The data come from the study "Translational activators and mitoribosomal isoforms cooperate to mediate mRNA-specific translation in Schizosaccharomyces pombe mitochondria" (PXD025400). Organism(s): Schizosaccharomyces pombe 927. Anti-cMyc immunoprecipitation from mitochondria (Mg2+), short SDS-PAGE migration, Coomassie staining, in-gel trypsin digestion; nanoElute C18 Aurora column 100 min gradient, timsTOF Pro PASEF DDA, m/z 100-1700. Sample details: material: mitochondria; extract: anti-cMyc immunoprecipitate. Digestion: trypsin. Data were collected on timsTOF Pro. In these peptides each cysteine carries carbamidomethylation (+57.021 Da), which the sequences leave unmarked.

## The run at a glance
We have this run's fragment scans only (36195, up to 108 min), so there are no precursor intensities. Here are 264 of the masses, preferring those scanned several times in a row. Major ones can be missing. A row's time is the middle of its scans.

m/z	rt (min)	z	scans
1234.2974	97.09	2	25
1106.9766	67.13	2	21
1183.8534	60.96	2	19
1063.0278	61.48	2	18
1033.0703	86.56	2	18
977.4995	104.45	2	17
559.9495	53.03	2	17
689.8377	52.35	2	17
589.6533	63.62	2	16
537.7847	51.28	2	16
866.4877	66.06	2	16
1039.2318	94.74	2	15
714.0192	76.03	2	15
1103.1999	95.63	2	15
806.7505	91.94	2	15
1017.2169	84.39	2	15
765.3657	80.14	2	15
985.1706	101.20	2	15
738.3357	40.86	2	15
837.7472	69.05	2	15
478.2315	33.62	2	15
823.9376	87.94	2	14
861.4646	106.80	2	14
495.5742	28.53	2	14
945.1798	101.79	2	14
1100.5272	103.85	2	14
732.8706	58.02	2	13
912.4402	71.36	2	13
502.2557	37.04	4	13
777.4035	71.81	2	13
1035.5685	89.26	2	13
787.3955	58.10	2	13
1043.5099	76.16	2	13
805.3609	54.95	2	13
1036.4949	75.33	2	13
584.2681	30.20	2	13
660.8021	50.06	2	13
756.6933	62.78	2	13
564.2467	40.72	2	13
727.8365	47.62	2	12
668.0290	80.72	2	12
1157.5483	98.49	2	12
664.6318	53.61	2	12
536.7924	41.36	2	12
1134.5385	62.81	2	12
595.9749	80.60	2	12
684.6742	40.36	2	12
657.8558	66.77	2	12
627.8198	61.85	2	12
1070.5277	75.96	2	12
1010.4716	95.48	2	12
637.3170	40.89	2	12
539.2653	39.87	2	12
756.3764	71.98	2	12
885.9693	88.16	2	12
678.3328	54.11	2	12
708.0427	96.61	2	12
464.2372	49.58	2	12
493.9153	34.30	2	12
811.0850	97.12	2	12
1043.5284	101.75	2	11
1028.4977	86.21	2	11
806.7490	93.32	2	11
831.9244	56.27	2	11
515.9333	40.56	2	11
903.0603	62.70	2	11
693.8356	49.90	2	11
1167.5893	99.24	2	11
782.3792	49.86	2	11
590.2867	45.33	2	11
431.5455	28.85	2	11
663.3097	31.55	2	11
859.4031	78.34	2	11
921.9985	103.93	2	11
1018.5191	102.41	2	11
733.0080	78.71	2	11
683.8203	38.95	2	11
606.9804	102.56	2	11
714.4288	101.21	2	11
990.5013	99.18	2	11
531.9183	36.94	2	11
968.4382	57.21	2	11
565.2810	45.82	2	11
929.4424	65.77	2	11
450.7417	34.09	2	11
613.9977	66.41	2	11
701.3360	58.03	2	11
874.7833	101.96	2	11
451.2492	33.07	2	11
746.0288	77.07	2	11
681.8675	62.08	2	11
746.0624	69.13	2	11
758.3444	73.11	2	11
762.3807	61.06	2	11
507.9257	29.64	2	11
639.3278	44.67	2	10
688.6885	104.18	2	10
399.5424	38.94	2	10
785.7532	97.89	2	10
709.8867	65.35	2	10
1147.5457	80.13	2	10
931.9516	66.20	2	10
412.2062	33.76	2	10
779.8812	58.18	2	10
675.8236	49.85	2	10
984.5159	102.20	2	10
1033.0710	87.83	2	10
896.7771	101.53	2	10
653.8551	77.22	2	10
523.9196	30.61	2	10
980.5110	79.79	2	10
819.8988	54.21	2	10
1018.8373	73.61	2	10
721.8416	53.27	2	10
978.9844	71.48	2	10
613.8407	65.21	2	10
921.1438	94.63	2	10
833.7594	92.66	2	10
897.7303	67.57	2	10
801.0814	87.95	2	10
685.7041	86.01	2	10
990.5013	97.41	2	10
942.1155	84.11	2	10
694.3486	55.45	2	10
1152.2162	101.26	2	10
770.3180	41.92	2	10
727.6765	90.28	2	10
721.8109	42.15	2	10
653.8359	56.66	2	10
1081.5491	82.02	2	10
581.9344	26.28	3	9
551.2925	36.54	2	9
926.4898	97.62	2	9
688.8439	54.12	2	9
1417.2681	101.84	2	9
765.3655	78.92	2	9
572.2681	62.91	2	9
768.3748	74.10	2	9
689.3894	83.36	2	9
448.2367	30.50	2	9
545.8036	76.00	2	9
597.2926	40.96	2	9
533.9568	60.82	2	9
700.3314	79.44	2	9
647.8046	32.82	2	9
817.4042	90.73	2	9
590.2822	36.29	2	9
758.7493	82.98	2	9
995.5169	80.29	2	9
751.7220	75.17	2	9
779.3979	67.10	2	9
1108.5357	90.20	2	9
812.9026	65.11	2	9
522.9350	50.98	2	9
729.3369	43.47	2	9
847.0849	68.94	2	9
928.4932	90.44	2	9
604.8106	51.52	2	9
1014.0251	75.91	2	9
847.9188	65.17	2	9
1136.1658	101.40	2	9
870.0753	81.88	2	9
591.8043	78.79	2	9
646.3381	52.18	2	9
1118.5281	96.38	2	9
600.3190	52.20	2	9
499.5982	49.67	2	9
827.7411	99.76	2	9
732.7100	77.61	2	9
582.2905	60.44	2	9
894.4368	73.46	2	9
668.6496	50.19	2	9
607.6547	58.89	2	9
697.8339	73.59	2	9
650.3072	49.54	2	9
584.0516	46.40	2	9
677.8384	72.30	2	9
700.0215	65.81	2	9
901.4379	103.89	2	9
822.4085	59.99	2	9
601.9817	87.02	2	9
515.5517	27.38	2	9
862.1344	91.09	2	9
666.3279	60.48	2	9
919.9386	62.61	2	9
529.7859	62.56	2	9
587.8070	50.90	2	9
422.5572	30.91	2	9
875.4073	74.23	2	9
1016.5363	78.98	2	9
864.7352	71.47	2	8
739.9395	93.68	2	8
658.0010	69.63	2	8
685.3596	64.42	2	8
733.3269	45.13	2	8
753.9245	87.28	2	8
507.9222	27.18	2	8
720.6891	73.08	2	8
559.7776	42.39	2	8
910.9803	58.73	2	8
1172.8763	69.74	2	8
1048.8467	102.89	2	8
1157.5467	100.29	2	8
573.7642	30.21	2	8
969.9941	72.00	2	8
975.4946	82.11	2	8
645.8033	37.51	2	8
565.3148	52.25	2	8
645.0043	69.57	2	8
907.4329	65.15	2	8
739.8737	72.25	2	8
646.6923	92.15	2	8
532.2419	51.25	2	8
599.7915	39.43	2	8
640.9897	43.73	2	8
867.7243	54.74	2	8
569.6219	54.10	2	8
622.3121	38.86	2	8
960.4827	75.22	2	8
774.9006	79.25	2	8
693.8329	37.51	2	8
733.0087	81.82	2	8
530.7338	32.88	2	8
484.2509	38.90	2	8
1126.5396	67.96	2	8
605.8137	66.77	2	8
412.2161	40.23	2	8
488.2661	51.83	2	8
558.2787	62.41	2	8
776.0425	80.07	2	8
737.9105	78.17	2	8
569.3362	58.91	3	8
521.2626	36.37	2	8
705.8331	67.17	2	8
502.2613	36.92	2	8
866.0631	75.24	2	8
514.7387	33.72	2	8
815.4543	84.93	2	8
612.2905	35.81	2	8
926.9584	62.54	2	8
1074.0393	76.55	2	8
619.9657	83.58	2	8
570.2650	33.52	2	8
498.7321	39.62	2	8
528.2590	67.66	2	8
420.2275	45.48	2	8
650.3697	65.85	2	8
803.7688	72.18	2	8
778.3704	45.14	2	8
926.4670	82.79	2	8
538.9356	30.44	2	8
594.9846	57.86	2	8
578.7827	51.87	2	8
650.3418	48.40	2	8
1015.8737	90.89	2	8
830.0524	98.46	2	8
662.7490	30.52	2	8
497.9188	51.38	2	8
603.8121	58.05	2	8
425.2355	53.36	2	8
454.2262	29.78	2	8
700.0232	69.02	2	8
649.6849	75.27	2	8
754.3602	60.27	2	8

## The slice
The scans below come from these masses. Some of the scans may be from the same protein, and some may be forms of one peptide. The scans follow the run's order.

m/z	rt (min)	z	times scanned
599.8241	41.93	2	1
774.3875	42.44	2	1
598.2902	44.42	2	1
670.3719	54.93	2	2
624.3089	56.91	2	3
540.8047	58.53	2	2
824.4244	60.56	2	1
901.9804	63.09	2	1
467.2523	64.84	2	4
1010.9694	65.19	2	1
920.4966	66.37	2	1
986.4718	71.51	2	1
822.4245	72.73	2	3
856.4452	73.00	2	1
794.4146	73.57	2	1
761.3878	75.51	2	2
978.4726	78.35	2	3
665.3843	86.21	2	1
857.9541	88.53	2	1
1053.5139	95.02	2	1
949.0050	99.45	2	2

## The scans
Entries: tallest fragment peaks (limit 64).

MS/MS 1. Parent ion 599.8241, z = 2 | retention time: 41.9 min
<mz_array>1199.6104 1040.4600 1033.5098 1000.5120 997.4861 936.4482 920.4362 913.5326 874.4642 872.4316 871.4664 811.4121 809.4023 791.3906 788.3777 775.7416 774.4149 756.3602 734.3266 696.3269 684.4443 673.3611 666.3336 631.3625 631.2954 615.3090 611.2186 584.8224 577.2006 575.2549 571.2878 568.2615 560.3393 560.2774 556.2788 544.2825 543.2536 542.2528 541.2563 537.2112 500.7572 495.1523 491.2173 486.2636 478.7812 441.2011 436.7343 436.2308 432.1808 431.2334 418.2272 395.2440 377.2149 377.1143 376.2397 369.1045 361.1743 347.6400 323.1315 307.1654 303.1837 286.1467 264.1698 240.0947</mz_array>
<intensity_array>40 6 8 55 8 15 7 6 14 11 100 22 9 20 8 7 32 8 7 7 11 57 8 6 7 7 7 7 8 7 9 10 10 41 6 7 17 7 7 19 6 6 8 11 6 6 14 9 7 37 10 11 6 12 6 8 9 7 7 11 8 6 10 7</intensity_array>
Labelled peaks: 431.23: y3 +QQR; 560.28: y4 +E; 673.36: y5 +I; 774.41: y6 +T; 871.47: y7 +P; 436.23: y7^2; 1000.51: y8 +E; 500.76: y8^2; 286.15: y2-NH3; 543.25: y4-NH3
Potential peptides: {"VVEPTIEQQR": "very high"}

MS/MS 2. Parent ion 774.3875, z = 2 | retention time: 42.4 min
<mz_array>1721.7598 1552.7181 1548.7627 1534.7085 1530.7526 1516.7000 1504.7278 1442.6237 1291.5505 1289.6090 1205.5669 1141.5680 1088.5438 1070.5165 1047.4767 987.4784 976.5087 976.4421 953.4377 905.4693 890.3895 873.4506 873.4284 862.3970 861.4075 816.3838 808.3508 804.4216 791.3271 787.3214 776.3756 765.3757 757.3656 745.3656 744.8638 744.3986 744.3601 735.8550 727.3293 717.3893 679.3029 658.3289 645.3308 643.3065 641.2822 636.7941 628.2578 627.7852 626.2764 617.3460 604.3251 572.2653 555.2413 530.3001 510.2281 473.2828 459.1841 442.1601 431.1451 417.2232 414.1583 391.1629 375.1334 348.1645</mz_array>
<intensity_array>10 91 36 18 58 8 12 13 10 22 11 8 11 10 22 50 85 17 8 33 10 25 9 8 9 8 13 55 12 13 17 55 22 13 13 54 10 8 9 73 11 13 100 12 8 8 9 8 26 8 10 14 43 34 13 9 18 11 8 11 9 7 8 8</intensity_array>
Labelled peaks: 717.39: y7; 804.42: y8 +S; 905.47: y9 +T; 976.51: y10 +A; 459.18: b4; 572.27: b5 +L; 643.31: b6 +A; 744.36: b7 +T; 442.16: b4-NH3; 555.24: b5-NH3; 626.28: b6-NH3; 727.33: b7-NH3; 765.38: p-H2O^2
Potential peptides: {"QESNLATSPASTVSR": "high"}

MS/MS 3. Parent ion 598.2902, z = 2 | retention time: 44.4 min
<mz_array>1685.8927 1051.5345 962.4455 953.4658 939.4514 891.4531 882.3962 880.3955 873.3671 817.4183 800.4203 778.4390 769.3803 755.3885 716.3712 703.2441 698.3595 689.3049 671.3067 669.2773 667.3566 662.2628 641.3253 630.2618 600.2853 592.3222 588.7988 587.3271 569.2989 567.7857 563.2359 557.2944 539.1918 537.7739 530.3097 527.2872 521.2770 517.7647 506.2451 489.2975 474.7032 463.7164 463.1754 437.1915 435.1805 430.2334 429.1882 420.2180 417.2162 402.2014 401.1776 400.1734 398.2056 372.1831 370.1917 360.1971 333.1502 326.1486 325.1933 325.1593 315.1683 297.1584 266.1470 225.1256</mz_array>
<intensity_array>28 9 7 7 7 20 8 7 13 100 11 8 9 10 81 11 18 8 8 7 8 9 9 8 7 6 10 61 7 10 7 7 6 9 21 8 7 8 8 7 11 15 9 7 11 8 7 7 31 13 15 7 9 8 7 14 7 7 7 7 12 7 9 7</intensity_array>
Labelled peaks: 360.20: y3 +QGR; 417.22: y4 +G; 530.31: y5 +I; 587.33: y6 +G; 716.37: y7 +E; 817.42: y8 +T; 1051.53: y10 +SF; 698.36: y7-H2O
Potential peptides: {"GSSFTEGIGQGR": "very high"}

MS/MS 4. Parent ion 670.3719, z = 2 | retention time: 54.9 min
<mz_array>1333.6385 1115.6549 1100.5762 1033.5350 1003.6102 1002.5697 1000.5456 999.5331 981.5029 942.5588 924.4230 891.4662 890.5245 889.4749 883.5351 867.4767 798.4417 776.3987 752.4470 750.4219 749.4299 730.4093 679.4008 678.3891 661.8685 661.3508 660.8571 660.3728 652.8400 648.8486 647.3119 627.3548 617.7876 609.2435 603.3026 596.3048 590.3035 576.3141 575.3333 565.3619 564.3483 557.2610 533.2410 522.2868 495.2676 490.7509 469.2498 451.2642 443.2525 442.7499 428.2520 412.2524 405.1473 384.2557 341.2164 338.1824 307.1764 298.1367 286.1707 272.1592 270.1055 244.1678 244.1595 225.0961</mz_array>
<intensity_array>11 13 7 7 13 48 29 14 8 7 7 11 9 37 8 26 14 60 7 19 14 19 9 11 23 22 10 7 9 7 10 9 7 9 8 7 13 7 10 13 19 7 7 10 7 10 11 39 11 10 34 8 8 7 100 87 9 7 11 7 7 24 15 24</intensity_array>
Labelled peaks: 244.17: y2 +PK; 341.22: y3 +P; 428.25: y4 +S; 776.40: y7 +NAY; 889.47: y8 +L; 1002.57: y9 +L; 1115.65: y10 +L; 225.10: b2 +SH; 338.18: b3 +L; 451.26: b4 +L; 564.35: b5 +L; 678.39: b6 +N; 749.43: b7 +A; 999.53: b9 +YS; 660.37: b6-H2O; 981.50: b9-H2O; 661.87: p-NH3^2; 412.25: int(LLNA)
Potential peptides: {"SHLLLNAYSPPK": "very high"}

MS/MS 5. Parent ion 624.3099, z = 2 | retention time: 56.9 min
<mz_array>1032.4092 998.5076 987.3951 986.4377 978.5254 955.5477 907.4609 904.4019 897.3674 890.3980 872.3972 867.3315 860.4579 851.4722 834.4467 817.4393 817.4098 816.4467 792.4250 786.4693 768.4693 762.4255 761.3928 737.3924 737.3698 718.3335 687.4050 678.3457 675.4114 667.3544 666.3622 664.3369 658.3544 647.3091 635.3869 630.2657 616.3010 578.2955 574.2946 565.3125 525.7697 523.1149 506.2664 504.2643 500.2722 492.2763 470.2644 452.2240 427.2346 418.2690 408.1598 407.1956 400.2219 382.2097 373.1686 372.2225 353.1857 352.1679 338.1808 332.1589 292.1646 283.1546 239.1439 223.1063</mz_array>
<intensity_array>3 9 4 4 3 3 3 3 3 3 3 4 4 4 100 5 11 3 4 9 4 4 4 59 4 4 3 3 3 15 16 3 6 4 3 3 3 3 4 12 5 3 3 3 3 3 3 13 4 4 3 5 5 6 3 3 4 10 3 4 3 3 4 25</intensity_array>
Labelled peaks: 338.18: y2 +YR; 452.22: y3 +N; 565.31: y4 +I; 666.36: y5 +T; 737.39: y6 +A; 834.45: y7 +P; 816.45: y7-H2O; 817.41: y7-NH3; 223.11: a2; 332.16: int(YPA); 400.22: int(ATIN)
Potential peptides: {"SYYPATINYR": "very high"}

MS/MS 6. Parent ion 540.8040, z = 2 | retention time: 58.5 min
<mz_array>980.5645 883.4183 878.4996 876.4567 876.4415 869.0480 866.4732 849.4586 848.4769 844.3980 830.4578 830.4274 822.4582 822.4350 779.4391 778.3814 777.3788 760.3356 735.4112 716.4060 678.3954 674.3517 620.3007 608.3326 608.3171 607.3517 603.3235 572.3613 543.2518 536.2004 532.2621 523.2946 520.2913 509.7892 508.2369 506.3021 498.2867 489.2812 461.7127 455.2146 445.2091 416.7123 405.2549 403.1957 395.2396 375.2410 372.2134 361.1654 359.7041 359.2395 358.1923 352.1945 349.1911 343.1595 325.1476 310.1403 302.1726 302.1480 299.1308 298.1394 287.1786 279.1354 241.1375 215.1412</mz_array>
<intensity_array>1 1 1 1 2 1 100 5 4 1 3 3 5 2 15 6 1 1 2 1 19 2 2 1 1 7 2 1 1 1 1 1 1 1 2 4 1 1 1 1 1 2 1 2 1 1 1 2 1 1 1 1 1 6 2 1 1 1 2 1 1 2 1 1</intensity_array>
Labelled peaks: 359.24: y3 +IAR; 506.30: y4 +F; 607.35: y5 +T; 678.40: y6 +A; 779.44: y7 +T; 866.47: y8 +S; 215.14: b2 +TI; 302.17: b3 +S; 489.28: y4-NH3; 848.48: y8-H2O; 849.46: y8-NH3
Potential peptides: {"TISTATFIAR": "very high"}

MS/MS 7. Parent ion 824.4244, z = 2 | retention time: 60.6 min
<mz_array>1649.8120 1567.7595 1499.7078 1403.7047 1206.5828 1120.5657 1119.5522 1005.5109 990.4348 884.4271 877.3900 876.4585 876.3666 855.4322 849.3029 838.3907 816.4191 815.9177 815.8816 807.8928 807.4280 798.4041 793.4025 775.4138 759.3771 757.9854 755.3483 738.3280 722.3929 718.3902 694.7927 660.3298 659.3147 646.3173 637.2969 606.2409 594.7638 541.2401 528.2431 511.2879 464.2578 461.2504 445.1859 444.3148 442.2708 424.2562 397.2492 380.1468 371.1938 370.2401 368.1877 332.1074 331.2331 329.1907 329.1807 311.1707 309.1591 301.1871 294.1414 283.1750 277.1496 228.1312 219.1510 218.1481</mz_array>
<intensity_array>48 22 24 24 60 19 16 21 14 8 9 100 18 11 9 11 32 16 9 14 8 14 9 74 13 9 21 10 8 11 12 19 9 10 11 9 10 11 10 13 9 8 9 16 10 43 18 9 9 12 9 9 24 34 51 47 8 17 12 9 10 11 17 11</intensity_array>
Labelled peaks: 218.15: y2 +AK; 331.23: y3 +L; 444.31: y4 +I; 718.39: y6 +CN; 775.41: y7 +G; 876.46: y8 +T; 1005.51: y9 +E; 1119.55: y10 +N; 1206.58: y11 +S; 660.33: y12^2 +L; 228.13: b2 +LN; 329.18: b3 +T; 442.27: b4 +L; 1403.70: y13-NH3; 759.38: y14-NH3^2; 311.17: b3-H2O; 424.26: b4-H2O; 511.29: b5-H2O; 755.35: b7-NH3; 855.43: b8-H2O; 301.19: a3; 815.92: p-NH3^2; 445.19: int(GCNI)
Potential peptides: {"LNTLSNETGCNILAK": "very high"}

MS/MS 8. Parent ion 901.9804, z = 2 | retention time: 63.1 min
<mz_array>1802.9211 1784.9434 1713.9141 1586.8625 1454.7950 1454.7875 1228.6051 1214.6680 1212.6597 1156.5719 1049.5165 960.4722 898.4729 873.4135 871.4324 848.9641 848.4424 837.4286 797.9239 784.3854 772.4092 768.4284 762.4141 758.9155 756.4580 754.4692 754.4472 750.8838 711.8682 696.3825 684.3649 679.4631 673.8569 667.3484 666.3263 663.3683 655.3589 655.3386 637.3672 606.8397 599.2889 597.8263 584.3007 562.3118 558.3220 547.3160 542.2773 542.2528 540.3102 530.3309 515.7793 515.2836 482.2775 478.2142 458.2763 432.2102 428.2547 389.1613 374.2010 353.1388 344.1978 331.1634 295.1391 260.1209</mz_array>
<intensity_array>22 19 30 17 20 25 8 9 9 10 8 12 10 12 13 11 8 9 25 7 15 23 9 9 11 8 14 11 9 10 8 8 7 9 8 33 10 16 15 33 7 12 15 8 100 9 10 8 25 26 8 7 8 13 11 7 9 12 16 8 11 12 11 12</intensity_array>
Labelled peaks: 478.21: y5; 1049.52: y12; 344.20: b3 +SKQ; 558.32: b5 +LT; 754.45: b7 +PV; 1212.66: b13; 606.84: b13^2; 663.37: b14^2 +I; 1454.79: b15 +E; 1713.91: b18 +SAT; 331.16: y4-H2O; 540.31: b5-H2O; 637.37: b6-H2O; 562.31: b12-H2O^2; 597.83: b13-H2O^2; 762.41: b16-H2O^2; 797.92: b17-H2O^2; 848.44: b18-H2O^2; 530.33: a5
Potential peptides: {"SKQLTPVGTTAGAIESATA": "high"}

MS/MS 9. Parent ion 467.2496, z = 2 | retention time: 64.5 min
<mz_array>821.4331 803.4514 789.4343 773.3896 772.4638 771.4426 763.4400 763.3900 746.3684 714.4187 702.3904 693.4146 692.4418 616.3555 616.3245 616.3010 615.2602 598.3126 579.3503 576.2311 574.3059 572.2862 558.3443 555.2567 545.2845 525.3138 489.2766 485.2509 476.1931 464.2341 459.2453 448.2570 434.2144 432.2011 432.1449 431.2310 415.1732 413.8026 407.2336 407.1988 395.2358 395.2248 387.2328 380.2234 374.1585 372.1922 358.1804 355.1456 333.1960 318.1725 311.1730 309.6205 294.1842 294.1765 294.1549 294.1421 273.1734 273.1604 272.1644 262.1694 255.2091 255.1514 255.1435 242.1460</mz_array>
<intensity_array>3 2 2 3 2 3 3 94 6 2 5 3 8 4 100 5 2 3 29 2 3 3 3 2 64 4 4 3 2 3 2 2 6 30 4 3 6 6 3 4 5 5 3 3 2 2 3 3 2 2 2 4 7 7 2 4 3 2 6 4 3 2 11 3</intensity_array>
Labelled peaks: 432.20: y3 +CPR; 545.28: y4 +L; 616.32: y5 +A; 763.39: y6 +F; 255.14: y2-NH3; 415.17: y3-NH3; 746.37: y6-NH3
Potential peptides: {"GIFALCPR": "very high"}

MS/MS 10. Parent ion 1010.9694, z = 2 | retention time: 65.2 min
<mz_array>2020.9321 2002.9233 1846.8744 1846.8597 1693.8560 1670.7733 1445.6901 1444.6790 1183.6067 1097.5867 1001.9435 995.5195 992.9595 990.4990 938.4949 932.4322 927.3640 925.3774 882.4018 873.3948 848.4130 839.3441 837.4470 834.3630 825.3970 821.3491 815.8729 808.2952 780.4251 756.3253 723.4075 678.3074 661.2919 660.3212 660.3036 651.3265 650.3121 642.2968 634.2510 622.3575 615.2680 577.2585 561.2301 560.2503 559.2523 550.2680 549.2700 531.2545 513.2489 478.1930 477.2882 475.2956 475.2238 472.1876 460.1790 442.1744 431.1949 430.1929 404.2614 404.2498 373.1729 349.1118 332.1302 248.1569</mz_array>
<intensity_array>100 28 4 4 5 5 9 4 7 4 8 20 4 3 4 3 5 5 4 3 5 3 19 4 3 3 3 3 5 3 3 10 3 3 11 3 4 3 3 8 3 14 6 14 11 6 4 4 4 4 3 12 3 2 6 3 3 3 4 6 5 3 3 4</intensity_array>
Labelled peaks: 248.16: y2 +TK; 404.25: y4 +GV; 475.30: y5 +A; 622.36: y6 +F; 723.41: y7 +T; 780.43: y8 +G; 837.45: y9 +G; 938.49: y10 +T; 995.52: y11 +G; 1183.61: y13 +ST; 1444.68: y15 +TC; 882.40: y18^2 +DGF; 373.17: b4; 430.19: b5 +G; 577.26: b6 +F; 678.31: b7 +T; 925.38: b9 +CS; 815.87: y17-H2O^2; 873.39: y18-H2O^2; 559.25: b6-H2O; 660.30: b7-H2O; 549.27: a6; 650.31: a7; 2020.93: p
Potential peptides: {"GTVDGFTCSTGTGGTFAGVTK": "very high"}

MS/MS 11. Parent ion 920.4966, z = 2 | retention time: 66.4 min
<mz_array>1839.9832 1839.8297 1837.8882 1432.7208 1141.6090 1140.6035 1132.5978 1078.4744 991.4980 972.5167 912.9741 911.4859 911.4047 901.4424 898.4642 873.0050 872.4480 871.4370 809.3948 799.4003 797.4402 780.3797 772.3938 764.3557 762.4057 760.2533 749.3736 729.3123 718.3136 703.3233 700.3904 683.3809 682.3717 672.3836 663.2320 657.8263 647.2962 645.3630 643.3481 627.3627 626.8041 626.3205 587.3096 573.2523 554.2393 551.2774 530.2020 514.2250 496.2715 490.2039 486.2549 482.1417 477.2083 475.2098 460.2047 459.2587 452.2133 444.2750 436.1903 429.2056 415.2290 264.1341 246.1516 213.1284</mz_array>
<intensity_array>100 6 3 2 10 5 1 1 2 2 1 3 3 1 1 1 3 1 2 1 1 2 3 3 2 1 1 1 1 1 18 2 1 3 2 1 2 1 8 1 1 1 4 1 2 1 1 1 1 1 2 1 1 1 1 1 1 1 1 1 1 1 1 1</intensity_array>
Labelled peaks: 459.26: y4; 643.35: y6 +PS; 772.39: y7 +E; 972.52: y9 +SL; 1140.60: y11 +PA; 587.31: b5; 700.39: b6 +L; 797.44: b7 +P; 626.32: y6-NH3; 682.37: b6-H2O; 911.49: p-H2O^2; 1839.98: p
Potential peptides: {"KLESELPASLEPSIGNR": "high"}

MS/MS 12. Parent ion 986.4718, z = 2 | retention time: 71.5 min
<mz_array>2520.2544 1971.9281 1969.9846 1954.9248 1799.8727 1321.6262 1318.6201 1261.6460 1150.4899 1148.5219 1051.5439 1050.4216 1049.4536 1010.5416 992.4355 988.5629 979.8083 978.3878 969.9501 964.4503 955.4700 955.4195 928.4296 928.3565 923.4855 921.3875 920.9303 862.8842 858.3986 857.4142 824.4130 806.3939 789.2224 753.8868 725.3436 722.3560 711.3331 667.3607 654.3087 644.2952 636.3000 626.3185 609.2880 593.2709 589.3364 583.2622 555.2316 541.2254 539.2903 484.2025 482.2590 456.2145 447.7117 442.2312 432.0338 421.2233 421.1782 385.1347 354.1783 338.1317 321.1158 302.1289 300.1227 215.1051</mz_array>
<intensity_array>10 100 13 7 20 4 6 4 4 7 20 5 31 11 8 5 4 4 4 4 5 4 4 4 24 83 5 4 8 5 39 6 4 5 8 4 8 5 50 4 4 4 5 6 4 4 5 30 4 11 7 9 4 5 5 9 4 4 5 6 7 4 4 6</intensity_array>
Labelled peaks: 421.22: y3 +VM[+15.9949]R; 593.27: y5 +GD; 921.39: y8 +PAC; 992.44: y9 +A; 1049.45: y10 +G; 1148.52: y11 +V; 1318.62: y13 +GL; 1799.87: y18; 385.13: b4; 484.20: b5 +V; 541.23: b6 +G; 654.31: b7 +I; 711.33: b8 +G; 824.41: b9 +L; 923.49: b10 +V; 1051.54: b12 +GA; 928.43: y9-CH4SO; 636.30: b7-H2O; 806.39: b9-H2O; 626.32: a7; 1971.93: p; 482.26: int(PDVGI)
Potential peptides: {"GDPDVGIGLVGAPACGDVM[+15.9949]R": "very high"}

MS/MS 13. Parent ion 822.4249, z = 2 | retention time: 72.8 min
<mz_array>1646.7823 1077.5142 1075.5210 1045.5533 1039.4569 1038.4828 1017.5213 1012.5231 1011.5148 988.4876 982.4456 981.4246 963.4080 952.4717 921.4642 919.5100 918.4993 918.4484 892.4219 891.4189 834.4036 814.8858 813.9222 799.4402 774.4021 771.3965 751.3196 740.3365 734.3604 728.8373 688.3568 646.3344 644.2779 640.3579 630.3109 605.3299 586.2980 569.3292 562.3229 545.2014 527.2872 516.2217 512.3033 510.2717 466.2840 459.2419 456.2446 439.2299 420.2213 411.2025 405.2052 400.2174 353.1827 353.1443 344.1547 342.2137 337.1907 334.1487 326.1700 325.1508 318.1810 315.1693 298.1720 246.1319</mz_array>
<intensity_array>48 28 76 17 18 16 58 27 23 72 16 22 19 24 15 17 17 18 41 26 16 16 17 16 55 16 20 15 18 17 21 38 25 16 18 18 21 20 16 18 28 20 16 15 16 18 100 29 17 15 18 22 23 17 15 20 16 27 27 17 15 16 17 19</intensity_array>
Labelled peaks: 646.33: y5; 988.49: y8 +DVQ; 1075.52: y9 +S; 456.24: b4; 569.33: b5 +I; 586.30: y10-NH3^2
Potential peptides: {"LLNDISDVQNLM[+15.9949]PR": "high"}

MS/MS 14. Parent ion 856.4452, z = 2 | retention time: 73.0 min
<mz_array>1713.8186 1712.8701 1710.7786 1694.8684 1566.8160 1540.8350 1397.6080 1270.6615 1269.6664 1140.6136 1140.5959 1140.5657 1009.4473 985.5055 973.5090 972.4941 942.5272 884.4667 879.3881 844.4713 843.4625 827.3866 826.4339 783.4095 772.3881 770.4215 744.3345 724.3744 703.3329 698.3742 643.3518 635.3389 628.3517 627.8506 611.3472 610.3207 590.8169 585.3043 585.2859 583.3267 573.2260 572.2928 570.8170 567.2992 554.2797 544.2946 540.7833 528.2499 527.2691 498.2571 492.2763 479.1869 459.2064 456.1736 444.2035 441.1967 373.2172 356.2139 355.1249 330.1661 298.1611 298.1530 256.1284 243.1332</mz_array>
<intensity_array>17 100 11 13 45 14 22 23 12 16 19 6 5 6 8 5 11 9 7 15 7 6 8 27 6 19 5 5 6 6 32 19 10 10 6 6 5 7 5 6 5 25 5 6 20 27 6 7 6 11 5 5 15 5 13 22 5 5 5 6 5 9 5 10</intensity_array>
Relative to scan 11, this peptide measures about 128.10 Da lighter. Recurring here: scan 11's y6, y7 and y11. Shifted by that mass: that scan's b5 to 459.21 (b4 here), b6 to 572.29 (b5 here).
Labelled peaks: 643.35: y6; 772.39: y7 +E; 972.49: y9 +SL; 1140.60: y11 +PA; 243.13: b2 +LE; 330.17: b3 +S; 459.21: b4 +E; 572.29: b5 +L; 441.20: b4-H2O; 554.28: b5-H2O; 544.29: a5; 256.13: int(PAS); 498.26: int(PASLE)
Potential peptides: {"LESELPASLEPSIGNR": "high"}

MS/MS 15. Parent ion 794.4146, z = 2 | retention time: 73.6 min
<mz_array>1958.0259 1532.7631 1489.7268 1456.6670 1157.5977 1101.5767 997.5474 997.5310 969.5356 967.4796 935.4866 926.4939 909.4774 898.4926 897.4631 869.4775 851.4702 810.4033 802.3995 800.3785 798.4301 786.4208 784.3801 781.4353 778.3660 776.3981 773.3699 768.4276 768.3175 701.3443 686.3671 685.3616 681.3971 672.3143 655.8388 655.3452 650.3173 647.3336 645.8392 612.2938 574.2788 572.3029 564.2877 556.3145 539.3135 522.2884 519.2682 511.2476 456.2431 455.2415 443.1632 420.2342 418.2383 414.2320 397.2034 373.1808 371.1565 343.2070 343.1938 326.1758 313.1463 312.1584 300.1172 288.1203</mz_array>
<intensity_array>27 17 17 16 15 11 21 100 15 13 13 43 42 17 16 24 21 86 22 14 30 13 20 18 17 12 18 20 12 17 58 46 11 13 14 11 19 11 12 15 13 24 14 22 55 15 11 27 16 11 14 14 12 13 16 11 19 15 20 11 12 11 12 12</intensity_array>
Relative to scan 8, the neutral mass is about 215.13 Da lighter. Moved by the same mass: that scan's b5 to 343.19 (b3 here), b7 to 539.31 (b5 here), b13 to 997.53 (b11 here).
Labelled peaks: 343.19: b3 +QLT; 539.31: b5 +PV; 798.43: b8 +GTT; 869.48: b9 +A; 926.49: b10 +G; 997.53: b11 +A; 701.34: y8-H2O; 326.18: b3-NH3; 522.29: b5-NH3; 851.47: b9-H2O; 909.48: b10-NH3; 898.49: a10; 969.54: a11; 288.12: int(ESA); 456.24: int(PVGTT)
Potential peptides: {"QLTPVGTTAGAIESATA": "high"}

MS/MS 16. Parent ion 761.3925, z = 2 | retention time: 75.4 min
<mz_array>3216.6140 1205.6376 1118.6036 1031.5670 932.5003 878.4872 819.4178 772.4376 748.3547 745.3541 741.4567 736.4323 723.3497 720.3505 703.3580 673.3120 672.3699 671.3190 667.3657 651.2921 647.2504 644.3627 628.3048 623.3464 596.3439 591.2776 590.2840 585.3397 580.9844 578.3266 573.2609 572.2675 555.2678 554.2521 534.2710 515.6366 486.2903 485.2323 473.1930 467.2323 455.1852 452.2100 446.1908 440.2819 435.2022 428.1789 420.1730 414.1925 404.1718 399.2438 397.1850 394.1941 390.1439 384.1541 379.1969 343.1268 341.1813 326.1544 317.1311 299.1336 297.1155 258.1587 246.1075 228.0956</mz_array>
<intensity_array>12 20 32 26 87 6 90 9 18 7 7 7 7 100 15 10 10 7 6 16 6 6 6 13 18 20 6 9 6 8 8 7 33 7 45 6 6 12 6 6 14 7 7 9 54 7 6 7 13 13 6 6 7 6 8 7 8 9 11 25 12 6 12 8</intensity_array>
Labelled peaks: 435.20: y4; 534.27: y5 +V; 720.35: y6 +W; 819.42: y7 +V; 932.50: y8 +I; 1031.57: y9 +V; 1118.60: y10 +S; 1205.64: y11 +S; 246.11: b3 +SAS; 404.17: b5 +AS; 590.28: b7 +SV; 703.36: b8 +I; 228.10: b3-H2O; 299.13: b4-H2O; 473.19: b6-H2O; 572.27: b7-H2O
Potential peptides: {"SASASSVIVWVCGAK": "very high"}

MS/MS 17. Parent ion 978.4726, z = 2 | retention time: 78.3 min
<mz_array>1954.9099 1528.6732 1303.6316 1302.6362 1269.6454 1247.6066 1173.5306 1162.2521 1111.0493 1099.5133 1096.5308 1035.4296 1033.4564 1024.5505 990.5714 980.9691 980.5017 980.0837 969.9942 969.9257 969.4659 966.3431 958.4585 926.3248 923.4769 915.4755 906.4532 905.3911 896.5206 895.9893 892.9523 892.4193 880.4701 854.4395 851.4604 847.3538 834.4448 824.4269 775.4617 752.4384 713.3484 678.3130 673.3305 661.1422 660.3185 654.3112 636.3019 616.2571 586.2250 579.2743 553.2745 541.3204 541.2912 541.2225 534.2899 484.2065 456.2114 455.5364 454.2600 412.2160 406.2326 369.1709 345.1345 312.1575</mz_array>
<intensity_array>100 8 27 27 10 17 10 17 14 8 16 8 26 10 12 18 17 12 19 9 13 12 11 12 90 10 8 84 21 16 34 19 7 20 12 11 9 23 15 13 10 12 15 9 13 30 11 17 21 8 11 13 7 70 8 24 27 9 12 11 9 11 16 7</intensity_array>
Against scan 12, this peptide measures about 16.00 Da lighter. Recurring here: that scan's b5, b6, b7, b9 and b10. Shifted by that mass: scan 12's y8 to 905.39, y10 to 1033.46, y13 to 1302.64.
Labelled peaks: 905.39: y8; 1033.46: y10 +GA; 1302.64: y13 +GLV; 484.21: b5; 541.22: b6 +G; 654.31: b7 +I; 824.43: b9 +GL; 923.48: b10 +V; 980.50: b11 +G; 636.30: b7-H2O; 456.21: a5; 969.47: p-H2O^2; 312.16: int(PDV); 1303.63: y13 iso1
Potential peptides: {"GDPDVGIGLVGAPACGDVMR": "high"}

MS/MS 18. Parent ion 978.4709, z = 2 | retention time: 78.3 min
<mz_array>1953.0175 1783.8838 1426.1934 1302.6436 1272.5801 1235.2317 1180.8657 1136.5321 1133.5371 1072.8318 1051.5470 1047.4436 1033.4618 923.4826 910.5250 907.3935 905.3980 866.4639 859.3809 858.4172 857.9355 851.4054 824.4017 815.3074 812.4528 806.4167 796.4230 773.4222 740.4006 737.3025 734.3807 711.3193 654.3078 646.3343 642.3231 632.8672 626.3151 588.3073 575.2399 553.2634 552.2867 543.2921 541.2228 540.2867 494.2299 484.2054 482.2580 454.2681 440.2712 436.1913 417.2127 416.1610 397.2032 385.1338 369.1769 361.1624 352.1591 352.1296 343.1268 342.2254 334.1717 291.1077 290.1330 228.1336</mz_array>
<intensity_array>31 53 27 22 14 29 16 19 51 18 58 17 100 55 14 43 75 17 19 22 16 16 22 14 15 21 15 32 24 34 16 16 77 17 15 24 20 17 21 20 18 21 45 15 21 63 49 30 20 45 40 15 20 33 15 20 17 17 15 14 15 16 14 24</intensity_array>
The same precursor as scan 17 and at about the same time. The peaks in common include that scan's b5, b6, b7, b10, y8, y10 and y13.
Labelled peaks: 737.30: y6; 905.40: y8 +PA; 1033.46: y10 +GA; 1302.64: y13 +GLV; 1783.88: y18; 385.13: b4; 484.21: b5 +V; 541.22: b6 +G; 654.31: b7 +I; 711.32: b8 +G; 824.40: b9 +L; 923.48: b10 +V; 1051.55: b12 +GA; 806.42: b9-H2O; 626.32: a7; 796.42: a9; 228.13: int(GIG); 369.18: int(PDVG); 482.26: int(PDVGI)
Potential peptides: {"GDPDVGIGLVGAPACGDVMR": "very high"}

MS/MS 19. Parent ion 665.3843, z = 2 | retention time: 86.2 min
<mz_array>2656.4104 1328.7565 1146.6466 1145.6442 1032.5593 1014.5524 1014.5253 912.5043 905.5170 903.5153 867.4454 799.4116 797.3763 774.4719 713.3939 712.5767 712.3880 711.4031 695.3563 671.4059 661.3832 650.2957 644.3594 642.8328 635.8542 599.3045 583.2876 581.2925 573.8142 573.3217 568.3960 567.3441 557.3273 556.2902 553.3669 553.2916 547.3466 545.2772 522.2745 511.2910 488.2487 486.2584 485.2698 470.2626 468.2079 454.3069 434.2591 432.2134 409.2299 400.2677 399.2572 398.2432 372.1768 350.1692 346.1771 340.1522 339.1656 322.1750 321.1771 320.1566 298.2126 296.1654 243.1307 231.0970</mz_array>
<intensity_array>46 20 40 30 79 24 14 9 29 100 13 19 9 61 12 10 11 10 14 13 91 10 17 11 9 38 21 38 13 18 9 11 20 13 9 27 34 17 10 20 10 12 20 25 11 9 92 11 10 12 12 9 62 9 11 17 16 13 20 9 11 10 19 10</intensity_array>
Labelled peaks: 321.18: y3 +SSK; 434.26: y4 +L; 547.35: y5 +I; 661.38: y6 +N; 774.47: y7 +L; 903.52: y8 +E; 1032.56: y9 +E; 1145.64: y10 +L; 573.32: y10^2; 298.21: b3 +AIL; 556.29: b5 +EE; 644.36: y6-NH3; 1014.55: y9-H2O; 372.18: int(LEE); 470.26: int(ELNI); 1146.65: y10 iso1
Potential peptides: {"AILEELNILSSK": "very high"}

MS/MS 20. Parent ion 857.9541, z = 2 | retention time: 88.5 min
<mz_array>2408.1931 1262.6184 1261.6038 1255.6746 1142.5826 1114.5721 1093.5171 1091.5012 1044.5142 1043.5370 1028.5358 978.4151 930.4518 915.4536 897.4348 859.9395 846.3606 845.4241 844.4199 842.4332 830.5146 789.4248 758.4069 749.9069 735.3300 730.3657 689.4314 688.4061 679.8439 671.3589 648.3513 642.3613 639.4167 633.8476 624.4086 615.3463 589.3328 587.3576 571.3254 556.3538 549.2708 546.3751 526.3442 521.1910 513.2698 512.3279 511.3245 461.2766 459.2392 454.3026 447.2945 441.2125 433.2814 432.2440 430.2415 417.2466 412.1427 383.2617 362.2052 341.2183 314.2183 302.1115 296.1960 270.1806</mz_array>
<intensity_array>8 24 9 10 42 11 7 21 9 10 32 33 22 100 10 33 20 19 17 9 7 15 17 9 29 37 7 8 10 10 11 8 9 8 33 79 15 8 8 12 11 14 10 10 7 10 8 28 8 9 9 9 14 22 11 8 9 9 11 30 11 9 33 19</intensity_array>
Labelled peaks: 549.27: y4; 735.33: y6 +GE; 978.42: y8 +DQ; 1091.50: y9 +I; 1261.60: y11 +GL; 270.18: b3 +VLG; 341.22: b4 +A; 454.30: b5 +L; 511.32: b6 +G; 624.41: b7 +L; 846.36: y7-NH3
Potential peptides: {"VLGALGLIDQGETDWK": "very high"}
Likely co-fragmented peptide: VTLFLNLANDPTIER (2+), giving 417.25: y3; 461.28: b4; 615.35: y5; 688.41: b6; 844.42: y7; 915.45: y8; 1028.54: y9; 1142.58: y10

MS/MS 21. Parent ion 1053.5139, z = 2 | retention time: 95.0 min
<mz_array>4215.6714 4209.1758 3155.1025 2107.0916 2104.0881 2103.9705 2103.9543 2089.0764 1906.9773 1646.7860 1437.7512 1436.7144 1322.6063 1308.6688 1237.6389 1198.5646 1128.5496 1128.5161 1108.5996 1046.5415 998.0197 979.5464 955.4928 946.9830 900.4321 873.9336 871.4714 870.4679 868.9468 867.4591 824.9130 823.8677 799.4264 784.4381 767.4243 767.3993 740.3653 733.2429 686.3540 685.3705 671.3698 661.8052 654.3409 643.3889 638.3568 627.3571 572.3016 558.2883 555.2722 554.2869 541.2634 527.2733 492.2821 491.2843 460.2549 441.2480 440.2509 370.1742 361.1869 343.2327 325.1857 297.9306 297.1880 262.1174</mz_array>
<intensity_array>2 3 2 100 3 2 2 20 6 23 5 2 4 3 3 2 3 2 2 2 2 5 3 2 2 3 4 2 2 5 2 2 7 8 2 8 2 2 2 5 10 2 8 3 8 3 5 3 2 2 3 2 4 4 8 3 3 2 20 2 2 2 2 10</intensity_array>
Labelled peaks: 1322.61: y10; 661.81: y10^2; 262.12: b2 +NF; 361.19: b3 +V; 460.25: b4 +V; 685.37: b7 +PGA; 784.44: b8 +V; 1646.79: b14; 325.19: int(VPGA)
Potential peptides: {"NFVVPGAVPYYYEFTSPR": "high"}
Likely co-fragmented peptide: ISGLSNVQAEELVEFSSGIK (2+), giving 491.28: y5; 572.30: b6; 671.37: b7; 799.43: b8; 870.47: b9; 979.55: y9; 1128.55: b11; 1308.67: y12; 1906.98: y18

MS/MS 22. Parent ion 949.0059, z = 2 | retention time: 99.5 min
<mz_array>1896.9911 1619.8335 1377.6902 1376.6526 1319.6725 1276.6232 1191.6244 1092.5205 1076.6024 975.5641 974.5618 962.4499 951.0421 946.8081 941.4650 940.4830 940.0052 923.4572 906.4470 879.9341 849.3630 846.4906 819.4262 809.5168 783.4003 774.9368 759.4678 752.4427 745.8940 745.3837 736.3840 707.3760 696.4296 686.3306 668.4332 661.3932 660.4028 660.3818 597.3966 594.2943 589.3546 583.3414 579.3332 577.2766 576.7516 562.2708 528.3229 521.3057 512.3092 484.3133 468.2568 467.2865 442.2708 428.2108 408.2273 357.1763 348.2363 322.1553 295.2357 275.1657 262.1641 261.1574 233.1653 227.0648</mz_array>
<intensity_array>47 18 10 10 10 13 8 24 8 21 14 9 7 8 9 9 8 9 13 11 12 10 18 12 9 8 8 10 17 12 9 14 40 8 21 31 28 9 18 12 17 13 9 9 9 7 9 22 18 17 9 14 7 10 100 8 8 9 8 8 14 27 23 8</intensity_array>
Labelled peaks: 589.35: y5; 660.40: y6 +A; 759.47: y7 +V; 846.49: y8 +S; 974.56: y10 +GA; 1319.67: y13 +EDT; 745.38: y15^2 +LG; 261.16: b2 +IF; 408.23: b3 +F; 521.31: b4 +L; 707.38: b6 +GE; 923.46: b8 +DT; 736.38: y15-H2O^2; 1619.83: y16-NH3; 962.45: b9-H2O; 233.17: a2; 940.01: p-H2O^2; 940.48: p-NH3^2; 1896.99: p
Potential peptides: {"IFFLGEDTGASVALESLK": "very high"}

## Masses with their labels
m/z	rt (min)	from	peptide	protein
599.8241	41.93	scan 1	VVEPTIEQQR	hse1
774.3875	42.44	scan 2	QESNLATSPASTVSR	hse1
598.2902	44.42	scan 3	GSSFTEGIGQGR	cys11
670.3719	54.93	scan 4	SHLLLNAYSPPK	SPAC8F11.08c
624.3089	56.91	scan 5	SYYPATINYR	rsm27
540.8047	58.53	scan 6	TISTATFIAR	SPAC8F11.08c
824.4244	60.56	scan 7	LNTLSNETGCNILAK	cys11
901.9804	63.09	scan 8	SKQLTPVGTTAGAIESATA	isu1
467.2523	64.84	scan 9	GIFALCPR	SPAC8F11.08c
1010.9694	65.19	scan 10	GTVDGFTCSTGTGGTFAGVTK	cys11
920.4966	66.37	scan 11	KLESELPASLEPSIGNR	SPAC8F11.08c
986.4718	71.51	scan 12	GDPDVGIGLVGAPACGDVM[+15.9949]R	isu1
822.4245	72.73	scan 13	LLNDISDVQNLM[+15.9949]PR	SPAC3A12.02
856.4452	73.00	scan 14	LESELPASLEPSIGNR	SPAC8F11.08c
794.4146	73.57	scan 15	QLTPVGTTAGAIESATA	isu1
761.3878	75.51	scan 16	SASASSVIVWVCGAK	SPAC8F11.08c
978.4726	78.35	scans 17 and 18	GDPDVGIGLVGAPACGDVMR	isu1
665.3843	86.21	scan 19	AILEELNILSSK	rsm27
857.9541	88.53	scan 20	VLGALGLIDQGETDWK	SPAC3A12.02
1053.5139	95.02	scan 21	NFVVPGAVPYYYEFTSPR	SPAC8F11.08c
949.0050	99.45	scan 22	IFFLGEDTGASVALESLK	SPAC8F11.08c

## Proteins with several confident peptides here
- Scans 1 and 2: 2 peptides of Class E vacuolar protein-sorting machinery protein hse1 (hse1, O74749). These scans cover residues 205-219 and 272-281 of its 373 residues.
- Scans 3, 7 and 10: 3 peptides of Cysteine synthase 1 (cys11, O59701). These scans cover residues 29-43, 180-200 and 237-248 of its 351 residues.
- Scans 4, 6, 9, 11, 14, 16, 21 and 22: 8 peptides of Uncharacterized protein C8F11.08c (SPAC8F11.08c, Q9UT29). These scans cover residues 110-126, 177-203, 261-278, 287-294 and 337-364 of its 376 residues.
- Scans 5 and 19: 2 peptides of Small ribosomal subunit protein mS33 (rsm27, O14358). These scans cover residues 5-16 and 45-54 of its 93 residues.
- Scans 8, 12, 15, 17 and 18: 3 peptides of Iron sulfur cluster assembly protein 1, mitochondrial (isu1, Q9UTC6). These scans cover residues 74-93 and 174-192 of its 192 residues.
- Scans 13 and 20: 2 peptides of Putative inorganic pyrophosphatase C3A12.02 (SPAC3A12.02, P87118). These scans cover residues 146-161 and 174-187 of its 286 residues.